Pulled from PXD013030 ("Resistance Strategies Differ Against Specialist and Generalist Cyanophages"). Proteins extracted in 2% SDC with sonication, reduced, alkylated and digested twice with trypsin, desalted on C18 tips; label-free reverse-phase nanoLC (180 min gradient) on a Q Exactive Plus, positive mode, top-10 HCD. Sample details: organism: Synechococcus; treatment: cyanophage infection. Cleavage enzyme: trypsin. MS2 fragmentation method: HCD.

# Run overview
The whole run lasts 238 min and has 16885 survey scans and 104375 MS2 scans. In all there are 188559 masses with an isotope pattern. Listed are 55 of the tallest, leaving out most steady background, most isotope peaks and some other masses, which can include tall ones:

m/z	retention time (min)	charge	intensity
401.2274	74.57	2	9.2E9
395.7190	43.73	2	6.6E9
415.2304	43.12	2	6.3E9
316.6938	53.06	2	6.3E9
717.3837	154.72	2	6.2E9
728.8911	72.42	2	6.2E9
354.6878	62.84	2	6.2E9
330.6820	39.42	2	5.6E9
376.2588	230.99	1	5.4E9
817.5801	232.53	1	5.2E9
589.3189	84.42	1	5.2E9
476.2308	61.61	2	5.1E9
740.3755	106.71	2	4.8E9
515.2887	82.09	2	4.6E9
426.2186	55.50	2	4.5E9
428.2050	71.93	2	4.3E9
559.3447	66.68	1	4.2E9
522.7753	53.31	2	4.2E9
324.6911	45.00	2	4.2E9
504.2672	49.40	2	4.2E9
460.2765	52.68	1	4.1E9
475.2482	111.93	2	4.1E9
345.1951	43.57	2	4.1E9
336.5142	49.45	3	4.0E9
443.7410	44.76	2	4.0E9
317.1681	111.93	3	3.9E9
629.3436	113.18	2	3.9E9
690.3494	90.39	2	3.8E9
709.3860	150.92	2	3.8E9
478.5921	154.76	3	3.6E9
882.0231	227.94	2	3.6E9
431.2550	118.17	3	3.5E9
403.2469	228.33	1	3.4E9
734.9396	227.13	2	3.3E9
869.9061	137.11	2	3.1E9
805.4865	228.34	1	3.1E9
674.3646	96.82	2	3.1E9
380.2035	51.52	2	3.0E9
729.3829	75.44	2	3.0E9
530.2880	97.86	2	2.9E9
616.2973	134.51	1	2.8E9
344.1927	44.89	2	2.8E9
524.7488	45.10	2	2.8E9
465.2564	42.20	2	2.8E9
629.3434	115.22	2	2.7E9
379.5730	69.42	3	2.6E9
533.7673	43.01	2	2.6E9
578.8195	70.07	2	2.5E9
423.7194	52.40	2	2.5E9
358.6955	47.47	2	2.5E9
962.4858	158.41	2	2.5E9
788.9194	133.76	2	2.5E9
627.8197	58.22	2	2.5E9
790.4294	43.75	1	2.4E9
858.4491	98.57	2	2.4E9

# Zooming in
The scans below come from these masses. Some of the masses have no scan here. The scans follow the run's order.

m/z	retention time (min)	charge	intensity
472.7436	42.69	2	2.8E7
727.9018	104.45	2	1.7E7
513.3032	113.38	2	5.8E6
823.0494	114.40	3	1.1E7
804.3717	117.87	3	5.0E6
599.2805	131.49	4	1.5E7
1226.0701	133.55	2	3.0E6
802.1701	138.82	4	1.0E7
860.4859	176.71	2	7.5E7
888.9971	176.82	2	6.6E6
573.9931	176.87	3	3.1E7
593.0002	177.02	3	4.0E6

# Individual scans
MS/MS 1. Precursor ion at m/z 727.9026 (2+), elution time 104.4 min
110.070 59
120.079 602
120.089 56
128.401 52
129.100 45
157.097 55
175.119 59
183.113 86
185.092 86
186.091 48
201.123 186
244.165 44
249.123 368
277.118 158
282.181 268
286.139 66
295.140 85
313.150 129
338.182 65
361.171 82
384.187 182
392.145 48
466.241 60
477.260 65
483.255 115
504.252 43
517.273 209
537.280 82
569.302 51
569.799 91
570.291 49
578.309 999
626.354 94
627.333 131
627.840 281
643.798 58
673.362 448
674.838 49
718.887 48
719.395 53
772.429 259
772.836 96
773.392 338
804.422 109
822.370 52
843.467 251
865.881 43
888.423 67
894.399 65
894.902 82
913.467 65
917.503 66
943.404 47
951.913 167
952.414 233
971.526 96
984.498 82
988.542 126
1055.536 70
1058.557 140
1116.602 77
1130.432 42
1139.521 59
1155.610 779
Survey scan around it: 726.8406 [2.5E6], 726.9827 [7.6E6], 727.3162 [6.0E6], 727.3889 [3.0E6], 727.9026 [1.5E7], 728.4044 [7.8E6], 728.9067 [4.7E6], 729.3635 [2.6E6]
Leading candidate: ISVPSQAVGVRPSAS, high, 99%
Interpreted peaks:
110.070 59 n/a
120.079 602 n/a
120.089 56 n/a
128.401 52 n/a
129.100 45 internal VG-CO
157.097 55 internal VG
175.119 59 n/a
183.113 86 b(2)-H2O+
185.092 86 internal PS
186.091 48 n/a
201.123 186 b(2)+
244.165 44 n/a
249.123 368 n/a
277.118 158 n/a
282.181 268 b(3)-H2O+
286.139 66 n/a
295.140 85 internal PSQ-H2O
313.150 129 internal PSQ
338.182 65 n/a
361.171 82 y(4)+
384.187 182 internal PSQA
392.145 48 n/a
466.241 60 n/a
477.260 65 y(10)-H2O++
483.255 115 internal PSQAV
504.252 43 n/a
517.273 209 y(5)+
537.280 82 n/a
569.302 51 y(12)-H2O++
569.799 91 y(12)-NH3++
570.291 49 n/a
578.309 999 y(12)++
626.354 94 n/a
627.333 131 n/a
627.840 281 y(13)++
643.798 58 n/a
673.362 448 y(7)+
674.838 49 n/a
718.887 48 n/a
719.395 53 n/a
772.429 259 y(8)+
772.836 96 n/a
773.392 338 n/a
804.422 109 n/a
822.370 52 n/a
843.467 251 y(9)+
865.881 43 n/a
888.423 67 n/a
894.399 65 n/a
894.902 82 n/a
913.467 65 n/a
917.503 66 n/a
943.404 47 n/a
951.913 167 n/a
952.414 233 n/a
971.526 96 y(10)+
984.498 82 n/a
988.542 126 n/a
1055.536 70 n/a
1058.557 140 y(11)+
1116.602 77 n/a
1130.432 42 n/a
1139.521 59 n/a
1155.610 779 y(12)+

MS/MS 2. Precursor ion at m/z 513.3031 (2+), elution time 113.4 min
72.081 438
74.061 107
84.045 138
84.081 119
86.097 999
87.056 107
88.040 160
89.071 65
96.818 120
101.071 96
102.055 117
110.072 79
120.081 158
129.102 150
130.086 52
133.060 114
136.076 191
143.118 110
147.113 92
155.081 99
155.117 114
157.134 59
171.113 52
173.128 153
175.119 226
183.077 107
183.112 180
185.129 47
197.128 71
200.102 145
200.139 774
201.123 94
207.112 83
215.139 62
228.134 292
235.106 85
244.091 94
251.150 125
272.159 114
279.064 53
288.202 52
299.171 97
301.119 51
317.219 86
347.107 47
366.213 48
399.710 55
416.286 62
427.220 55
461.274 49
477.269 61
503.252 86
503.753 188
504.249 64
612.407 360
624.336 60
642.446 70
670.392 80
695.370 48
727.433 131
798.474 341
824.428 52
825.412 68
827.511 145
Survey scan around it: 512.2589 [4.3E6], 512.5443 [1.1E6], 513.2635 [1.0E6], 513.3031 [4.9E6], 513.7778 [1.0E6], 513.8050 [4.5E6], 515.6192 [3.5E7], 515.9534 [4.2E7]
Leading candidate: NLADPVVGLK, high, 99%
Interpreted peaks:
72.081 438 immonium V
74.061 107 n/a
84.045 138 n/a
84.081 119 immonium K-NH3
86.097 999 immonium L/I
87.056 107 a(1)+
88.040 160 immonium D
89.071 65 n/a
96.818 120 n/a
101.071 96 n/a
102.055 117 n/a
110.072 79 n/a
120.081 158 n/a
129.102 150 y(1)-H2O+
130.086 52 y(1)-NH3+
133.060 114 n/a
136.076 191 n/a
143.118 110 internal GL-CO
147.113 92 y(1)+
155.081 99 n/a
155.117 114 n/a
157.134 59 internal LA-CO
171.113 52 internal GL
173.128 153 n/a
175.119 226 n/a
183.077 107 n/a
183.112 180 n/a
185.129 47 internal LA
197.128 71 internal PV
200.102 145 n/a
200.139 774 a(2)+
201.123 94 n/a
207.112 83 n/a
215.139 62 n/a
228.134 292 b(2)+
235.106 85 n/a
244.091 94 n/a
251.150 125 n/a
272.159 114 n/a
279.064 53 n/a
288.202 52 n/a
299.171 97 b(3)+
301.119 51 n/a
317.219 86 y(3)+
347.107 47 n/a
366.213 48 n/a
399.710 55 n/a
416.286 62 y(4)+
427.220 55 n/a
461.274 49 n/a
477.269 61 n/a
503.252 86 n/a
503.753 188 n/a
504.249 64 n/a
612.407 360 y(6)+
624.336 60 n/a
642.446 70 n/a
670.392 80 n/a
695.370 48 n/a
727.433 131 y(7)+
798.474 341 y(8)+
824.428 52 n/a
825.412 68 n/a
827.511 145 n/a

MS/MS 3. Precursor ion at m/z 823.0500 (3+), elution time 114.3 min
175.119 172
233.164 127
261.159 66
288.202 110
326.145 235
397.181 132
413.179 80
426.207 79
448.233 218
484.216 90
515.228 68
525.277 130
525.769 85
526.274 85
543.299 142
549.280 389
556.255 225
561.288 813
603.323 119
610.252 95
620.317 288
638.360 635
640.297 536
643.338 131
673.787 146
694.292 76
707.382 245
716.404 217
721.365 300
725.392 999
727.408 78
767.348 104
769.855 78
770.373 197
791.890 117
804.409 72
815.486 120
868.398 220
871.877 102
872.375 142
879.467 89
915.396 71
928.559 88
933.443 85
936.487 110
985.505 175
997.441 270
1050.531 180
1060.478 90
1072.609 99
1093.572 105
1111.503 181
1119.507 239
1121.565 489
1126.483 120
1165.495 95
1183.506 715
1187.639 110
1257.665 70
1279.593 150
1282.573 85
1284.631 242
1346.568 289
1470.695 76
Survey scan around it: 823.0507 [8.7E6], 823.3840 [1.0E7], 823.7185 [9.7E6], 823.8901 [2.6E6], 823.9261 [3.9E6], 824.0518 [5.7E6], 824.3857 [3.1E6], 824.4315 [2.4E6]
Leading candidate: [+57.0215]-RPDVISPGGNAYGEEM[+15.9949]TATC[+57.0215]LR, low, 50% / RPD[+57.0215]VISPGGNAYGEEM[+15.9949]TATC[+57.0215]LR, very low, 15%
Too few site-determining ions to place the modification firmly.
Interpreted peaks under the best match:
175.119 172 y(1)+
233.164 127 n/a
261.159 66 n/a
288.202 110 y(2)+
326.145 235 internal PGGN
397.181 132 internal PGGNA
413.179 80 n/a
426.207 79 b(3)+
448.233 218 y(3)+
484.216 90 n/a
515.228 68 n/a
525.277 130 b(4)+
525.769 85 b(10)++
526.274 85 b(10)++ isotope
543.299 142 n/a
549.280 389 y(4)+
556.255 225 n/a
561.288 813 b(11)++
603.323 119 n/a
610.252 95 n/a
620.317 288 y(5)+
638.360 635 b(5)+
640.297 536 n/a
643.338 131 n/a
673.787 146 y(11)++
694.292 76 n/a
707.382 245 b(6)-H2O+
716.404 217 n/a
721.365 300 y(6)+
725.392 999 b(6)+
727.408 78 n/a
767.348 104 n/a
769.855 78 n/a
770.373 197 n/a
791.890 117 n/a
804.409 72 n/a
815.486 120 n/a
868.398 220 y(7)+
871.877 102 y(16)++
872.375 142 y(16)++ isotope
879.467 89 b(8)+
915.396 71 y(17)++
928.559 88 n/a
933.443 85 y(8)-CH4SO+
936.487 110 b(9)+
985.505 175 n/a
997.441 270 y(8)+
1050.531 180 b(10)+
1060.478 90 n/a
1072.609 99 n/a
1093.572 105 a(11)+
1111.503 181 n/a
1119.507 239 y(10)-CH4SO+
1121.565 489 b(11)+
1126.483 120 y(9)+
1165.495 95 y(10)-H2O+
1183.506 715 y(10)+
1187.639 110 n/a
1257.665 70 n/a
1279.593 150 n/a
1282.573 85 y(11)-CH4SO+
1284.631 242 b(12)+
1346.568 289 y(11)+
1470.695 76 b(14)+

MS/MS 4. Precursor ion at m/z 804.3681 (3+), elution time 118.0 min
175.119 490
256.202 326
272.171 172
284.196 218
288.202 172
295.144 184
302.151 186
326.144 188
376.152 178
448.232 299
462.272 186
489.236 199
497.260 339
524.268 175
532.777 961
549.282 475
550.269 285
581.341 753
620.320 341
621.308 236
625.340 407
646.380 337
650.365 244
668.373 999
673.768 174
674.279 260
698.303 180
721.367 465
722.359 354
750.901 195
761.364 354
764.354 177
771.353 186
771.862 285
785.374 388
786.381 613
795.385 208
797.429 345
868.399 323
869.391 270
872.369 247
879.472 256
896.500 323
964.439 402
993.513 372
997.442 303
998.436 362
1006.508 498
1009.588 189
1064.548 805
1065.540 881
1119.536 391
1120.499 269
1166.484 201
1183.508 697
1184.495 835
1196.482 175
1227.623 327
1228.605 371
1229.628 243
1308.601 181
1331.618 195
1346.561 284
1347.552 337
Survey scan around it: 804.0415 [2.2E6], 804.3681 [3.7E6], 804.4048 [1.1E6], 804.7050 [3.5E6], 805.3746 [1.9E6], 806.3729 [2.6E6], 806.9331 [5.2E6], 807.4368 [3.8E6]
Leading candidate: RPDVISPGGNAYGEEM[+15.9949]TATC[+57.0215]LR via the M+1 peak, very low, 35%
Interpreted peaks:
175.119 490 y(1)+
256.202 326 n/a
272.171 172 n/a
284.196 218 n/a
288.202 172 y(2)+
295.144 184 n/a
302.151 186 y(5)-NH3++
326.144 188 internal PGGN
376.152 178 n/a
448.232 299 y(3)+
462.272 186 n/a
489.236 199 n/a
497.260 339 b(10)++
524.268 175 b(11)-NH3++
532.777 961 b(11)++
549.282 475 y(4)+
550.269 285 n/a
581.341 753 b(5)+
620.320 341 y(5)+
621.308 236 n/a
625.340 407 n/a
646.380 337 n/a
650.365 244 b(6)-H2O+
668.373 999 b(6)+
673.768 174 n/a
674.279 260 n/a
698.303 180 n/a
721.367 465 y(6)+
722.359 354 n/a
750.901 195 n/a
761.364 354 n/a
764.354 177 n/a
771.353 186 n/a
771.862 285 b(15)++
785.374 388 n/a
786.381 613 n/a
795.385 208 n/a
797.429 345 n/a
868.399 323 y(7)+
869.391 270 n/a
872.369 247 n/a
879.472 256 b(9)+
896.500 323 n/a
964.439 402 n/a
993.513 372 b(10)+
997.442 303 y(8)+
998.436 362 y(8)+ isotope
1006.508 498 n/a
1009.588 189 n/a
1064.548 805 b(11)+
1065.540 881 n/a
1119.536 391 n/a
1120.499 269 n/a
1166.484 201 y(10)-NH3+
1183.508 697 y(10)+
1184.495 835 n/a
1196.482 175 n/a
1227.623 327 b(12)+
1228.605 371 n/a
1229.628 243 n/a
1308.601 181 n/a
1331.618 195 n/a
1346.561 284 y(11)+
1347.552 337 n/a

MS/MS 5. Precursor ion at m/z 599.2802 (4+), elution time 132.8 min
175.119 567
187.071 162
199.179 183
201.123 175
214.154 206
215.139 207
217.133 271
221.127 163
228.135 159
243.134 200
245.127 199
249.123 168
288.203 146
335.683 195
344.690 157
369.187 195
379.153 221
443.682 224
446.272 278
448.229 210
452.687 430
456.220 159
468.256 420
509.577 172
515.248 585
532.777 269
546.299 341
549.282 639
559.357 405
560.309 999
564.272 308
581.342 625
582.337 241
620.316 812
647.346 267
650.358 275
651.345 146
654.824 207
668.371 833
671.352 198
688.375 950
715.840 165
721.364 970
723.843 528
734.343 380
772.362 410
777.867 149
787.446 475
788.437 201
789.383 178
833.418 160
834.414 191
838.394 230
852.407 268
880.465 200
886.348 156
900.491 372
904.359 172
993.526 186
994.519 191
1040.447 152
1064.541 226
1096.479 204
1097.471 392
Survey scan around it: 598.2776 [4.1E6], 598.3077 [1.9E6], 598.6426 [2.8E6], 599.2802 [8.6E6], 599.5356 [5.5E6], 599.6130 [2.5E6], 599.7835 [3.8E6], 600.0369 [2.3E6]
Leading candidate: RPDVISPGGNAYGEEMTATC[+57.0215]LR, fairly high, 90%
Interpreted peaks:
175.119 567 y(1)+
187.071 162 n/a
199.179 183 n/a
201.123 175 n/a
214.154 206 n/a
215.139 207 n/a
217.133 271 n/a
221.127 163 n/a
228.135 159 n/a
243.134 200 n/a
245.127 199 n/a
249.123 168 n/a
288.203 146 y(2)+
335.683 195 n/a
344.690 157 n/a
369.187 195 b(3)+
379.153 221 n/a
443.682 224 n/a
446.272 278 n/a
448.229 210 y(3)+
452.687 430 n/a
456.220 159 n/a
468.256 420 b(4)+
509.577 172 n/a
515.248 585 n/a
532.777 269 b(11)++
546.299 341 n/a
549.282 639 y(4)+
559.357 405 n/a
560.309 999 n/a
564.272 308 n/a
581.342 625 b(5)+
582.337 241 n/a
620.316 812 y(5)+
647.346 267 n/a
650.358 275 b(6)-H2O+
651.345 146 b(6)-NH3+
654.824 207 n/a
668.371 833 b(6)+
671.352 198 n/a
688.375 950 n/a
715.840 165 n/a
721.364 970 y(6)+
723.843 528 n/a
734.343 380 n/a
772.362 410 n/a
777.867 149 n/a
787.446 475 n/a
788.437 201 n/a
789.383 178 n/a
833.418 160 n/a
834.414 191 n/a
838.394 230 n/a
852.407 268 y(7)+
880.465 200 n/a
886.348 156 n/a
900.491 372 n/a
904.359 172 n/a
993.526 186 n/a
994.519 191 n/a
1040.447 152 n/a
1064.541 226 b(11)+
1096.479 204 n/a
1097.471 392 n/a

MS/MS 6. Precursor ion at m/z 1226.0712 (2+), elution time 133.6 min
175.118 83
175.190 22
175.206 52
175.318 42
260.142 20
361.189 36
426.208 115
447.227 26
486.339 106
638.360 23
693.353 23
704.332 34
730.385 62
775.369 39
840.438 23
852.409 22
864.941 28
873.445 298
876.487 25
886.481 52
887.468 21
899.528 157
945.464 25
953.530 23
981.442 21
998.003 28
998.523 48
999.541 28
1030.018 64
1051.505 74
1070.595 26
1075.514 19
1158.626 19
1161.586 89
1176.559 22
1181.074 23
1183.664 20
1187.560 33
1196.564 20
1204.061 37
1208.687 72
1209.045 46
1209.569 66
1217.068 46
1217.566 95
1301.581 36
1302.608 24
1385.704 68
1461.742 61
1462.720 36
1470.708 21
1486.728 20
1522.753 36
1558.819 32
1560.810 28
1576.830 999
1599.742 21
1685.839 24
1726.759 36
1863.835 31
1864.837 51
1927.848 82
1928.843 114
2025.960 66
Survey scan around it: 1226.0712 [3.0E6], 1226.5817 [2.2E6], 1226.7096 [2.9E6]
Leading candidate: [+57.0215]-RPDVISPGGNAYGEEMTATC[+57.0215]LR, very low, 30% / RPD[+57.0215]VISPGGNAYGEEMTATC[+57.0215]LR, very low, 5%
Too few site-determining ions to place the modification firmly.
Interpreted peaks under the best match:
175.118 83 y(1)+
175.190 22 n/a
175.206 52 n/a
175.318 42 n/a
260.142 20 n/a
361.189 36 n/a
426.208 115 b(3)+
447.227 26 n/a
486.339 106 n/a
638.360 23 b(5)+
693.353 23 n/a
704.332 34 y(6)-NH3+
730.385 62 n/a
775.369 39 n/a
840.438 23 n/a
852.409 22 y(7)+
864.941 28 n/a
873.445 298 n/a
876.487 25 n/a
886.481 52 n/a
887.468 21 n/a
899.528 157 n/a
945.464 25 n/a
953.530 23 n/a
981.442 21 y(8)+
998.003 28 n/a
998.523 48 n/a
999.541 28 n/a
1030.018 64 n/a
1051.505 74 n/a
1070.595 26 n/a
1075.514 19 n/a
1158.626 19 n/a
1161.586 89 n/a
1176.559 22 n/a
1181.074 23 n/a
1183.664 20 n/a
1187.560 33 n/a
1196.564 20 n/a
1204.061 37 n/a
1208.687 72 n/a
1209.045 46 n/a
1209.569 66 n/a
1217.068 46 precursor-H2O++
1217.566 95 precursor-NH3++
1301.581 36 n/a
1302.608 24 n/a
1385.704 68 n/a
1461.742 61 n/a
1462.720 36 n/a
1470.708 21 b(14)+
1486.728 20 n/a
1522.753 36 n/a
1558.819 32 n/a
1560.810 28 n/a
1576.830 999 n/a
1599.742 21 b(15)+
1685.839 24 n/a
1726.759 36 y(16)+
1863.835 31 n/a
1864.837 51 n/a
1927.848 82 n/a
1928.843 114 n/a
2025.960 66 y(19)+

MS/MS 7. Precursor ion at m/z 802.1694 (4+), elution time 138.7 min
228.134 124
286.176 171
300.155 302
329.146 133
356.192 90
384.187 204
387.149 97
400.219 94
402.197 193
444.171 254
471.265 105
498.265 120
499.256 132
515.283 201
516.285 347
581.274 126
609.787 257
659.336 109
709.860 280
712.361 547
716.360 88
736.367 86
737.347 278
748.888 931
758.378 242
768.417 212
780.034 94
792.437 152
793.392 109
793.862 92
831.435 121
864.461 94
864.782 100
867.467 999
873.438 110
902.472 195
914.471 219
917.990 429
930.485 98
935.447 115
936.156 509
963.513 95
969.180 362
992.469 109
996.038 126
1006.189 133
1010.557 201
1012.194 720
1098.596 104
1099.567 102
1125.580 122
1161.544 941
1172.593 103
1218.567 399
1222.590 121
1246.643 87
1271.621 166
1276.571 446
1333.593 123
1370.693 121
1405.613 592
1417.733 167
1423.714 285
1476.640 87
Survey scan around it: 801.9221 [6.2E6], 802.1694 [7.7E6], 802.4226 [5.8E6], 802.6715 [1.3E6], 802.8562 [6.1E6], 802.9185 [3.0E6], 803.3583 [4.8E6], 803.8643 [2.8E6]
Leading candidate: AVEVTNVTREDGVTPTPVREDILNQAPQR via the M+1 peak, fairly high, 90%
Interpreted peaks:
228.134 124 n/a
286.176 171 n/a
300.155 302 b(3)+
329.146 133 n/a
356.192 90 internal LNQ
384.187 204 n/a
387.149 97 n/a
400.219 94 n/a
402.197 193 n/a
444.171 254 n/a
471.265 105 y(4)+
498.265 120 n/a
499.256 132 n/a
515.283 201 n/a
516.285 347 n/a
581.274 126 n/a
609.787 257 n/a
659.336 109 n/a
709.860 280 n/a
712.361 547 n/a
716.360 88 n/a
736.367 86 b(14)++
737.347 278 n/a
748.888 931 n/a
758.378 242 n/a
768.417 212 y(13)++
780.034 94 n/a
792.437 152 n/a
793.392 109 n/a
793.862 92 n/a
831.435 121 b(23)+++
864.461 94 y(23)+++
864.782 100 n/a
867.467 999 y(15)++
873.438 110 n/a
902.472 195 y(24)+++
914.471 219 n/a
917.990 429 y(16)++
930.485 98 n/a
935.447 115 n/a
936.156 509 y(25)+++
963.513 95 n/a
969.180 362 y(26)+++
992.469 109 n/a
996.038 126 y(18)++
1006.189 133 n/a
1010.557 201 n/a
1012.194 720 y(27)+++
1098.596 104 n/a
1099.567 102 b(10)+
1125.580 122 n/a
1161.544 941 n/a
1172.593 103 n/a
1218.567 399 n/a
1222.590 121 n/a
1246.643 87 b(23)++
1271.621 166 b(12)+
1276.571 446 n/a
1333.593 123 n/a
1370.693 121 b(13)+
1405.613 592 n/a
1417.733 167 n/a
1423.714 285 n/a
1476.640 87 n/a

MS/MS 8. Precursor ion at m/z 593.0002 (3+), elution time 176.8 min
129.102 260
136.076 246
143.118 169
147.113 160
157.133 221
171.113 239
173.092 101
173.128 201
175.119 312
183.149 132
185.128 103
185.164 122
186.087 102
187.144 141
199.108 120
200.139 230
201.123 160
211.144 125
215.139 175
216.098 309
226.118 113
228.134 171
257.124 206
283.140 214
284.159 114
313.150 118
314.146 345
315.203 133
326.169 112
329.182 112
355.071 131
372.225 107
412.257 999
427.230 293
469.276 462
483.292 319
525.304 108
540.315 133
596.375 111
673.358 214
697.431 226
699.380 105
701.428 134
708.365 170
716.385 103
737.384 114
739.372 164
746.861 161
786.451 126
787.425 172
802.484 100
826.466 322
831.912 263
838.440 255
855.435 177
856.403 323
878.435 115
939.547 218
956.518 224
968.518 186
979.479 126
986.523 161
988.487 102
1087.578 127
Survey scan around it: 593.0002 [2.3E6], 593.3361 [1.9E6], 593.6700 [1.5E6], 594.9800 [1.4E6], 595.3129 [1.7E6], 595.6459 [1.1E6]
Leading candidate: [+57.0215]-AGQLPSQVLETLAPPAK, medium, 75%
Interpreted peaks:
129.102 260 y(1)-H2O+
136.076 246 n/a
143.118 169 n/a
147.113 160 y(1)+
157.133 221 n/a
171.113 239 n/a
173.092 101 n/a
173.128 201 n/a
175.119 312 n/a
183.149 132 n/a
185.128 103 n/a
185.164 122 n/a
186.087 102 b(2)+
187.144 141 n/a
199.108 120 n/a
200.139 230 y(2)-H2O+
201.123 160 y(2)-NH3+
211.144 125 n/a
215.139 175 n/a
216.098 309 n/a
226.118 113 n/a
228.134 171 n/a
257.124 206 n/a
283.140 214 n/a
284.159 114 n/a
313.150 118 internal PSQ
314.146 345 b(3)+
315.203 133 y(3)+
326.169 112 n/a
329.182 112 n/a
355.071 131 n/a
372.225 107 n/a
412.257 999 y(4)+
427.230 293 b(4)+
469.276 462 n/a
483.292 319 y(5)+
525.304 108 internal PSQVL
540.315 133 n/a
596.375 111 y(6)+
673.358 214 n/a
697.431 226 y(7)+
699.380 105 n/a
701.428 134 n/a
708.365 170 n/a
716.385 103 n/a
737.384 114 n/a
739.372 164 b(7)+
746.861 161 n/a
786.451 126 n/a
787.425 172 n/a
802.484 100 n/a
826.466 322 y(8)+
831.912 263 n/a
838.440 255 b(8)+
855.435 177 n/a
856.403 323 n/a
878.435 115 n/a
939.547 218 y(9)+
956.518 224 n/a
968.518 186 n/a
979.479 126 n/a
986.523 161 n/a
988.487 102 n/a
1087.578 127 n/a

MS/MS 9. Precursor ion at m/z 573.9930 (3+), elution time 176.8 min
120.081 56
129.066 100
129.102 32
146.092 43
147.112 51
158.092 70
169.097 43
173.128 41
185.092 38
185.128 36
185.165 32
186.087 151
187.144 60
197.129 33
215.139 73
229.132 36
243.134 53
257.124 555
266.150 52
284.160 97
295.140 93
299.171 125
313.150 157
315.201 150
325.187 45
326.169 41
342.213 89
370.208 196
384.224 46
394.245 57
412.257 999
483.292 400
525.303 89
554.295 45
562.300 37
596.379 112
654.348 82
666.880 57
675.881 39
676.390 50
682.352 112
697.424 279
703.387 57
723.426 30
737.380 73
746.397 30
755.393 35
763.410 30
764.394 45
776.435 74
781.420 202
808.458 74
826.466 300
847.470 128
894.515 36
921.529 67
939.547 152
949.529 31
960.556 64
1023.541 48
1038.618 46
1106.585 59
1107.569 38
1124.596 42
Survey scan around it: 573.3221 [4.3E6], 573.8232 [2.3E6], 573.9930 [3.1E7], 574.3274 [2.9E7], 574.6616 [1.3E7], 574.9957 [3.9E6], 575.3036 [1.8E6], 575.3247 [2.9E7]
Leading candidate: AGQLPSQVLETLAPPAK, high, 99%
Interpreted peaks:
120.081 56 n/a
129.066 100 b(2)+
129.102 32 y(1)-H2O+
146.092 43 n/a
147.112 51 y(1)+
158.092 70 internal GQ-CO
169.097 43 internal AP
173.128 41 n/a
185.092 38 internal PS
185.128 36 internal LA
185.165 32 n/a
186.087 151 internal GQ
187.144 60 internal TL-CO
197.129 33 internal TL-H2O
215.139 73 internal TL
229.132 36 a(3)+
243.134 53 internal LE
257.124 555 b(3)+
266.150 52 internal APP
284.160 97 n/a
295.140 93 internal PSQ-H2O
299.171 125 internal GQL
313.150 157 internal PSQ
315.201 150 y(3)+
325.187 45 n/a
326.169 41 n/a
342.213 89 a(4)+
370.208 196 b(4)+
384.224 46 n/a
394.245 57 y(4)-H2O+
412.257 999 y(4)+
483.292 400 y(5)+
525.303 89 internal PSQVL
554.295 45 b(6)+
562.300 37 n/a
596.379 112 y(6)+
654.348 82 internal PSQVLE
666.880 57 y(13)-H2O++
675.881 39 y(13)++
676.390 50 n/a
682.352 112 b(7)+
697.424 279 y(7)+
703.387 57 n/a
723.426 30 y(14)-H2O++
737.380 73 n/a
746.397 30 n/a
755.393 35 n/a
763.410 30 b(8)-H2O+
764.394 45 b(8)-NH3+
776.435 74 n/a
781.420 202 b(8)+
808.458 74 y(8)-H2O+
826.466 300 y(8)+
847.470 128 n/a
894.515 36 n/a
921.529 67 y(9)-H2O+
939.547 152 y(9)+
949.529 31 n/a
960.556 64 n/a
1023.541 48 b(10)+
1038.618 46 y(10)+
1106.585 59 b(11)-H2O+
1107.569 38 b(11)-NH3+
1124.596 42 b(11)+

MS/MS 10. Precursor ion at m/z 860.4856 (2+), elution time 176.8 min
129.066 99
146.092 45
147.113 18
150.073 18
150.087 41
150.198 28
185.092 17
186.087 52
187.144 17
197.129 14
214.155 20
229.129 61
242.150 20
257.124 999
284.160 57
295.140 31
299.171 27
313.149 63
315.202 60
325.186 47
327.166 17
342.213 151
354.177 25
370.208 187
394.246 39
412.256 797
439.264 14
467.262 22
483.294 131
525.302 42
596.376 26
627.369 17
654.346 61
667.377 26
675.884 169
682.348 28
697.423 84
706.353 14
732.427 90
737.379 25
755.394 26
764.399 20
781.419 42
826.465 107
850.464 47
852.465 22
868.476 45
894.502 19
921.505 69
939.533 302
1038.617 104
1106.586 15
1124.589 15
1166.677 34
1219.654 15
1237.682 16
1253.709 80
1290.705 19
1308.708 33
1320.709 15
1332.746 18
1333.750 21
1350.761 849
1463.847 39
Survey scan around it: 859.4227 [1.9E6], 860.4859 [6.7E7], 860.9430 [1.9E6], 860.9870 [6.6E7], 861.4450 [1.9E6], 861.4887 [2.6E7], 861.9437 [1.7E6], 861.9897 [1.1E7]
The same neutral mass as scan 9, in a different charge state and at about the same time. Shared peaks include scan 9's y(3)+, y(4)+, y(5)+, y(6)+, y(7)+, y(8)+, y(10)+ and y(13)++.
Leading candidate: AGQLPSQVLETLAPPAK, high, 99%
Interpreted peaks:
129.066 99 b(2)+
146.092 45 n/a
147.113 18 y(1)+
150.073 18 n/a
150.087 41 n/a
150.198 28 n/a
185.092 17 internal PS
186.087 52 internal GQ
187.144 17 n/a
197.129 14 n/a
214.155 20 internal QL-CO
229.129 61 a(3)+
242.150 20 internal QL
257.124 999 b(3)+
284.160 57 n/a
295.140 31 internal PSQ-H2O
299.171 27 internal GQL
313.149 63 internal PSQ
315.202 60 y(3)+
325.186 47 n/a
327.166 17 n/a
342.213 151 a(4)+
354.177 25 n/a
370.208 187 b(4)+
394.246 39 y(4)-H2O+
412.256 797 y(4)+
439.264 14 a(5)+
467.262 22 b(5)+
483.294 131 y(5)+
525.302 42 internal PSQVL
596.376 26 y(6)+
627.369 17 n/a
654.346 61 internal PSQVLE
667.377 26 y(13)-NH3++
675.884 169 y(13)++
682.348 28 b(7)+
697.423 84 y(7)+
706.353 14 n/a
732.427 90 y(14)++
737.379 25 n/a
755.394 26 n/a
764.399 20 b(8)-NH3+
781.419 42 b(8)+
826.465 107 y(8)+
850.464 47 n/a
852.465 22 n/a
868.476 45 n/a
894.502 19 b(9)+
921.505 69 n/a
939.533 302 n/a
1038.617 104 y(10)+
1106.586 15 b(11)-H2O+
1124.589 15 b(11)+
1166.677 34 y(11)+
1219.654 15 n/a
1237.682 16 b(12)+
1253.709 80 y(12)+
1290.705 19 b(13)-H2O+
1308.708 33 b(13)+
1320.709 15 n/a
1332.746 18 y(13)-H2O+
1333.750 21 y(13)-H2O+ isotope
1350.761 849 y(13)+
1463.847 39 y(14)+

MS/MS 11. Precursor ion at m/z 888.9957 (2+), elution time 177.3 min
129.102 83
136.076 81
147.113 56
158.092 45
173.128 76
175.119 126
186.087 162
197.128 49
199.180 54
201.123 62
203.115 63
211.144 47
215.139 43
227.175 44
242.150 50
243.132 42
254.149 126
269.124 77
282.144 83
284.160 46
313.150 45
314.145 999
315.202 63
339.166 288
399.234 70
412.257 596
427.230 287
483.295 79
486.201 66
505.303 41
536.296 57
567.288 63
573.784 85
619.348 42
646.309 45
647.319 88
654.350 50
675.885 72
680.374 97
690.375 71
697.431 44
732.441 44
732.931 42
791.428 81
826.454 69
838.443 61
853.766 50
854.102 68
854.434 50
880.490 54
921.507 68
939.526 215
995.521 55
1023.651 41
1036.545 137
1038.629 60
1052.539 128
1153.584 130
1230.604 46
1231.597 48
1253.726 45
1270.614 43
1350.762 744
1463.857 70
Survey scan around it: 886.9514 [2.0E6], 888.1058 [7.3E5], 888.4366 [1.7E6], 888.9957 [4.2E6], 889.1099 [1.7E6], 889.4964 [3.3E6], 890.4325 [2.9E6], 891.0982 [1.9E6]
Against scan 9, this peptide measures about 57.02 Da heavier. Recurring here: scan 9's y(1)+, y(3)+, y(4)+, y(5)+, y(7)+, y(8)+, y(10)+ and y(13)++. Shifted by that mass: that scan's b(2)+ to 186.087, b(3)+ to 314.145, b(4)+ to 427.230, b(8)+ to 838.443.
Leading candidate: [+57.0215]-AGQLPSQVLETLAPPAK, medium, 70%
Interpreted peaks:
129.102 83 y(1)-H2O+
136.076 81 n/a
147.113 56 y(1)+
158.092 45 a(2)+
173.128 76 n/a
175.119 126 n/a
186.087 162 b(2)+
197.128 49 internal TL-H2O
199.180 54 n/a
201.123 62 y(2)-NH3+
203.115 63 n/a
211.144 47 internal LP
215.139 43 internal TL
227.175 44 n/a
242.150 50 internal QL
243.132 42 internal LE
254.149 126 n/a
269.124 77 n/a
282.144 83 n/a
284.160 46 n/a
313.150 45 internal PSQ
314.145 999 b(3)+
315.202 63 y(3)+
339.166 288 n/a
399.234 70 a(4)+
412.257 596 y(4)+
427.230 287 b(4)+
483.295 79 y(5)+
486.201 66 n/a
505.303 41 n/a
536.296 57 n/a
567.288 63 n/a
573.784 85 n/a
619.348 42 n/a
646.309 45 n/a
647.319 88 n/a
654.350 50 internal PSQVLE
675.885 72 y(13)++
680.374 97 n/a
690.375 71 n/a
697.431 44 y(7)+
732.441 44 y(14)++
732.931 42 n/a
791.428 81 n/a
826.454 69 y(8)+
838.443 61 b(8)+
853.766 50 n/a
854.102 68 n/a
854.434 50 n/a
880.490 54 precursor-NH3++
921.507 68 n/a
939.526 215 n/a
995.521 55 n/a
1023.651 41 n/a
1036.545 137 n/a
1038.629 60 y(10)+
1052.539 128 n/a
1153.584 130 n/a
1230.604 46 n/a
1231.597 48 n/a
1253.726 45 y(12)+
1270.614 43 n/a
1350.762 744 y(13)+
1463.857 70 y(14)+

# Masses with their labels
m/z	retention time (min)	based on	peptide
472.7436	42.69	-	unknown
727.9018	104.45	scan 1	ISVPSQAVGVRPSAS
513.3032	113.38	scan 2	NLADPVVGLK
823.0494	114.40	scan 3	[+57.0215]-RPDVISPGGNAYGEEM[+15.9949]TATC[+57.0215]LR (only a guess)
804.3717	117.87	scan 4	RPDVISPGGNAYGEEM[+15.9949]TATC[+57.0215]LR via the M+1 peak (only a guess)
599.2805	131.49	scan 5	RPDVISPGGNAYGEEMTATC[+57.0215]LR
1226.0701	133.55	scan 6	[+57.0215]-RPDVISPGGNAYGEEMTATC[+57.0215]LR (only a guess)
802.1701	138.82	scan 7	AVEVTNVTREDGVTPTPVREDILNQAPQR via the M+1 peak
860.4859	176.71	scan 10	AGQLPSQVLETLAPPAK
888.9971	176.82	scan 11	[+57.0215]-AGQLPSQVLETLAPPAK (uncertain)
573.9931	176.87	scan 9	AGQLPSQVLETLAPPAK
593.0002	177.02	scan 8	[+57.0215]-AGQLPSQVLETLAPPAK (uncertain)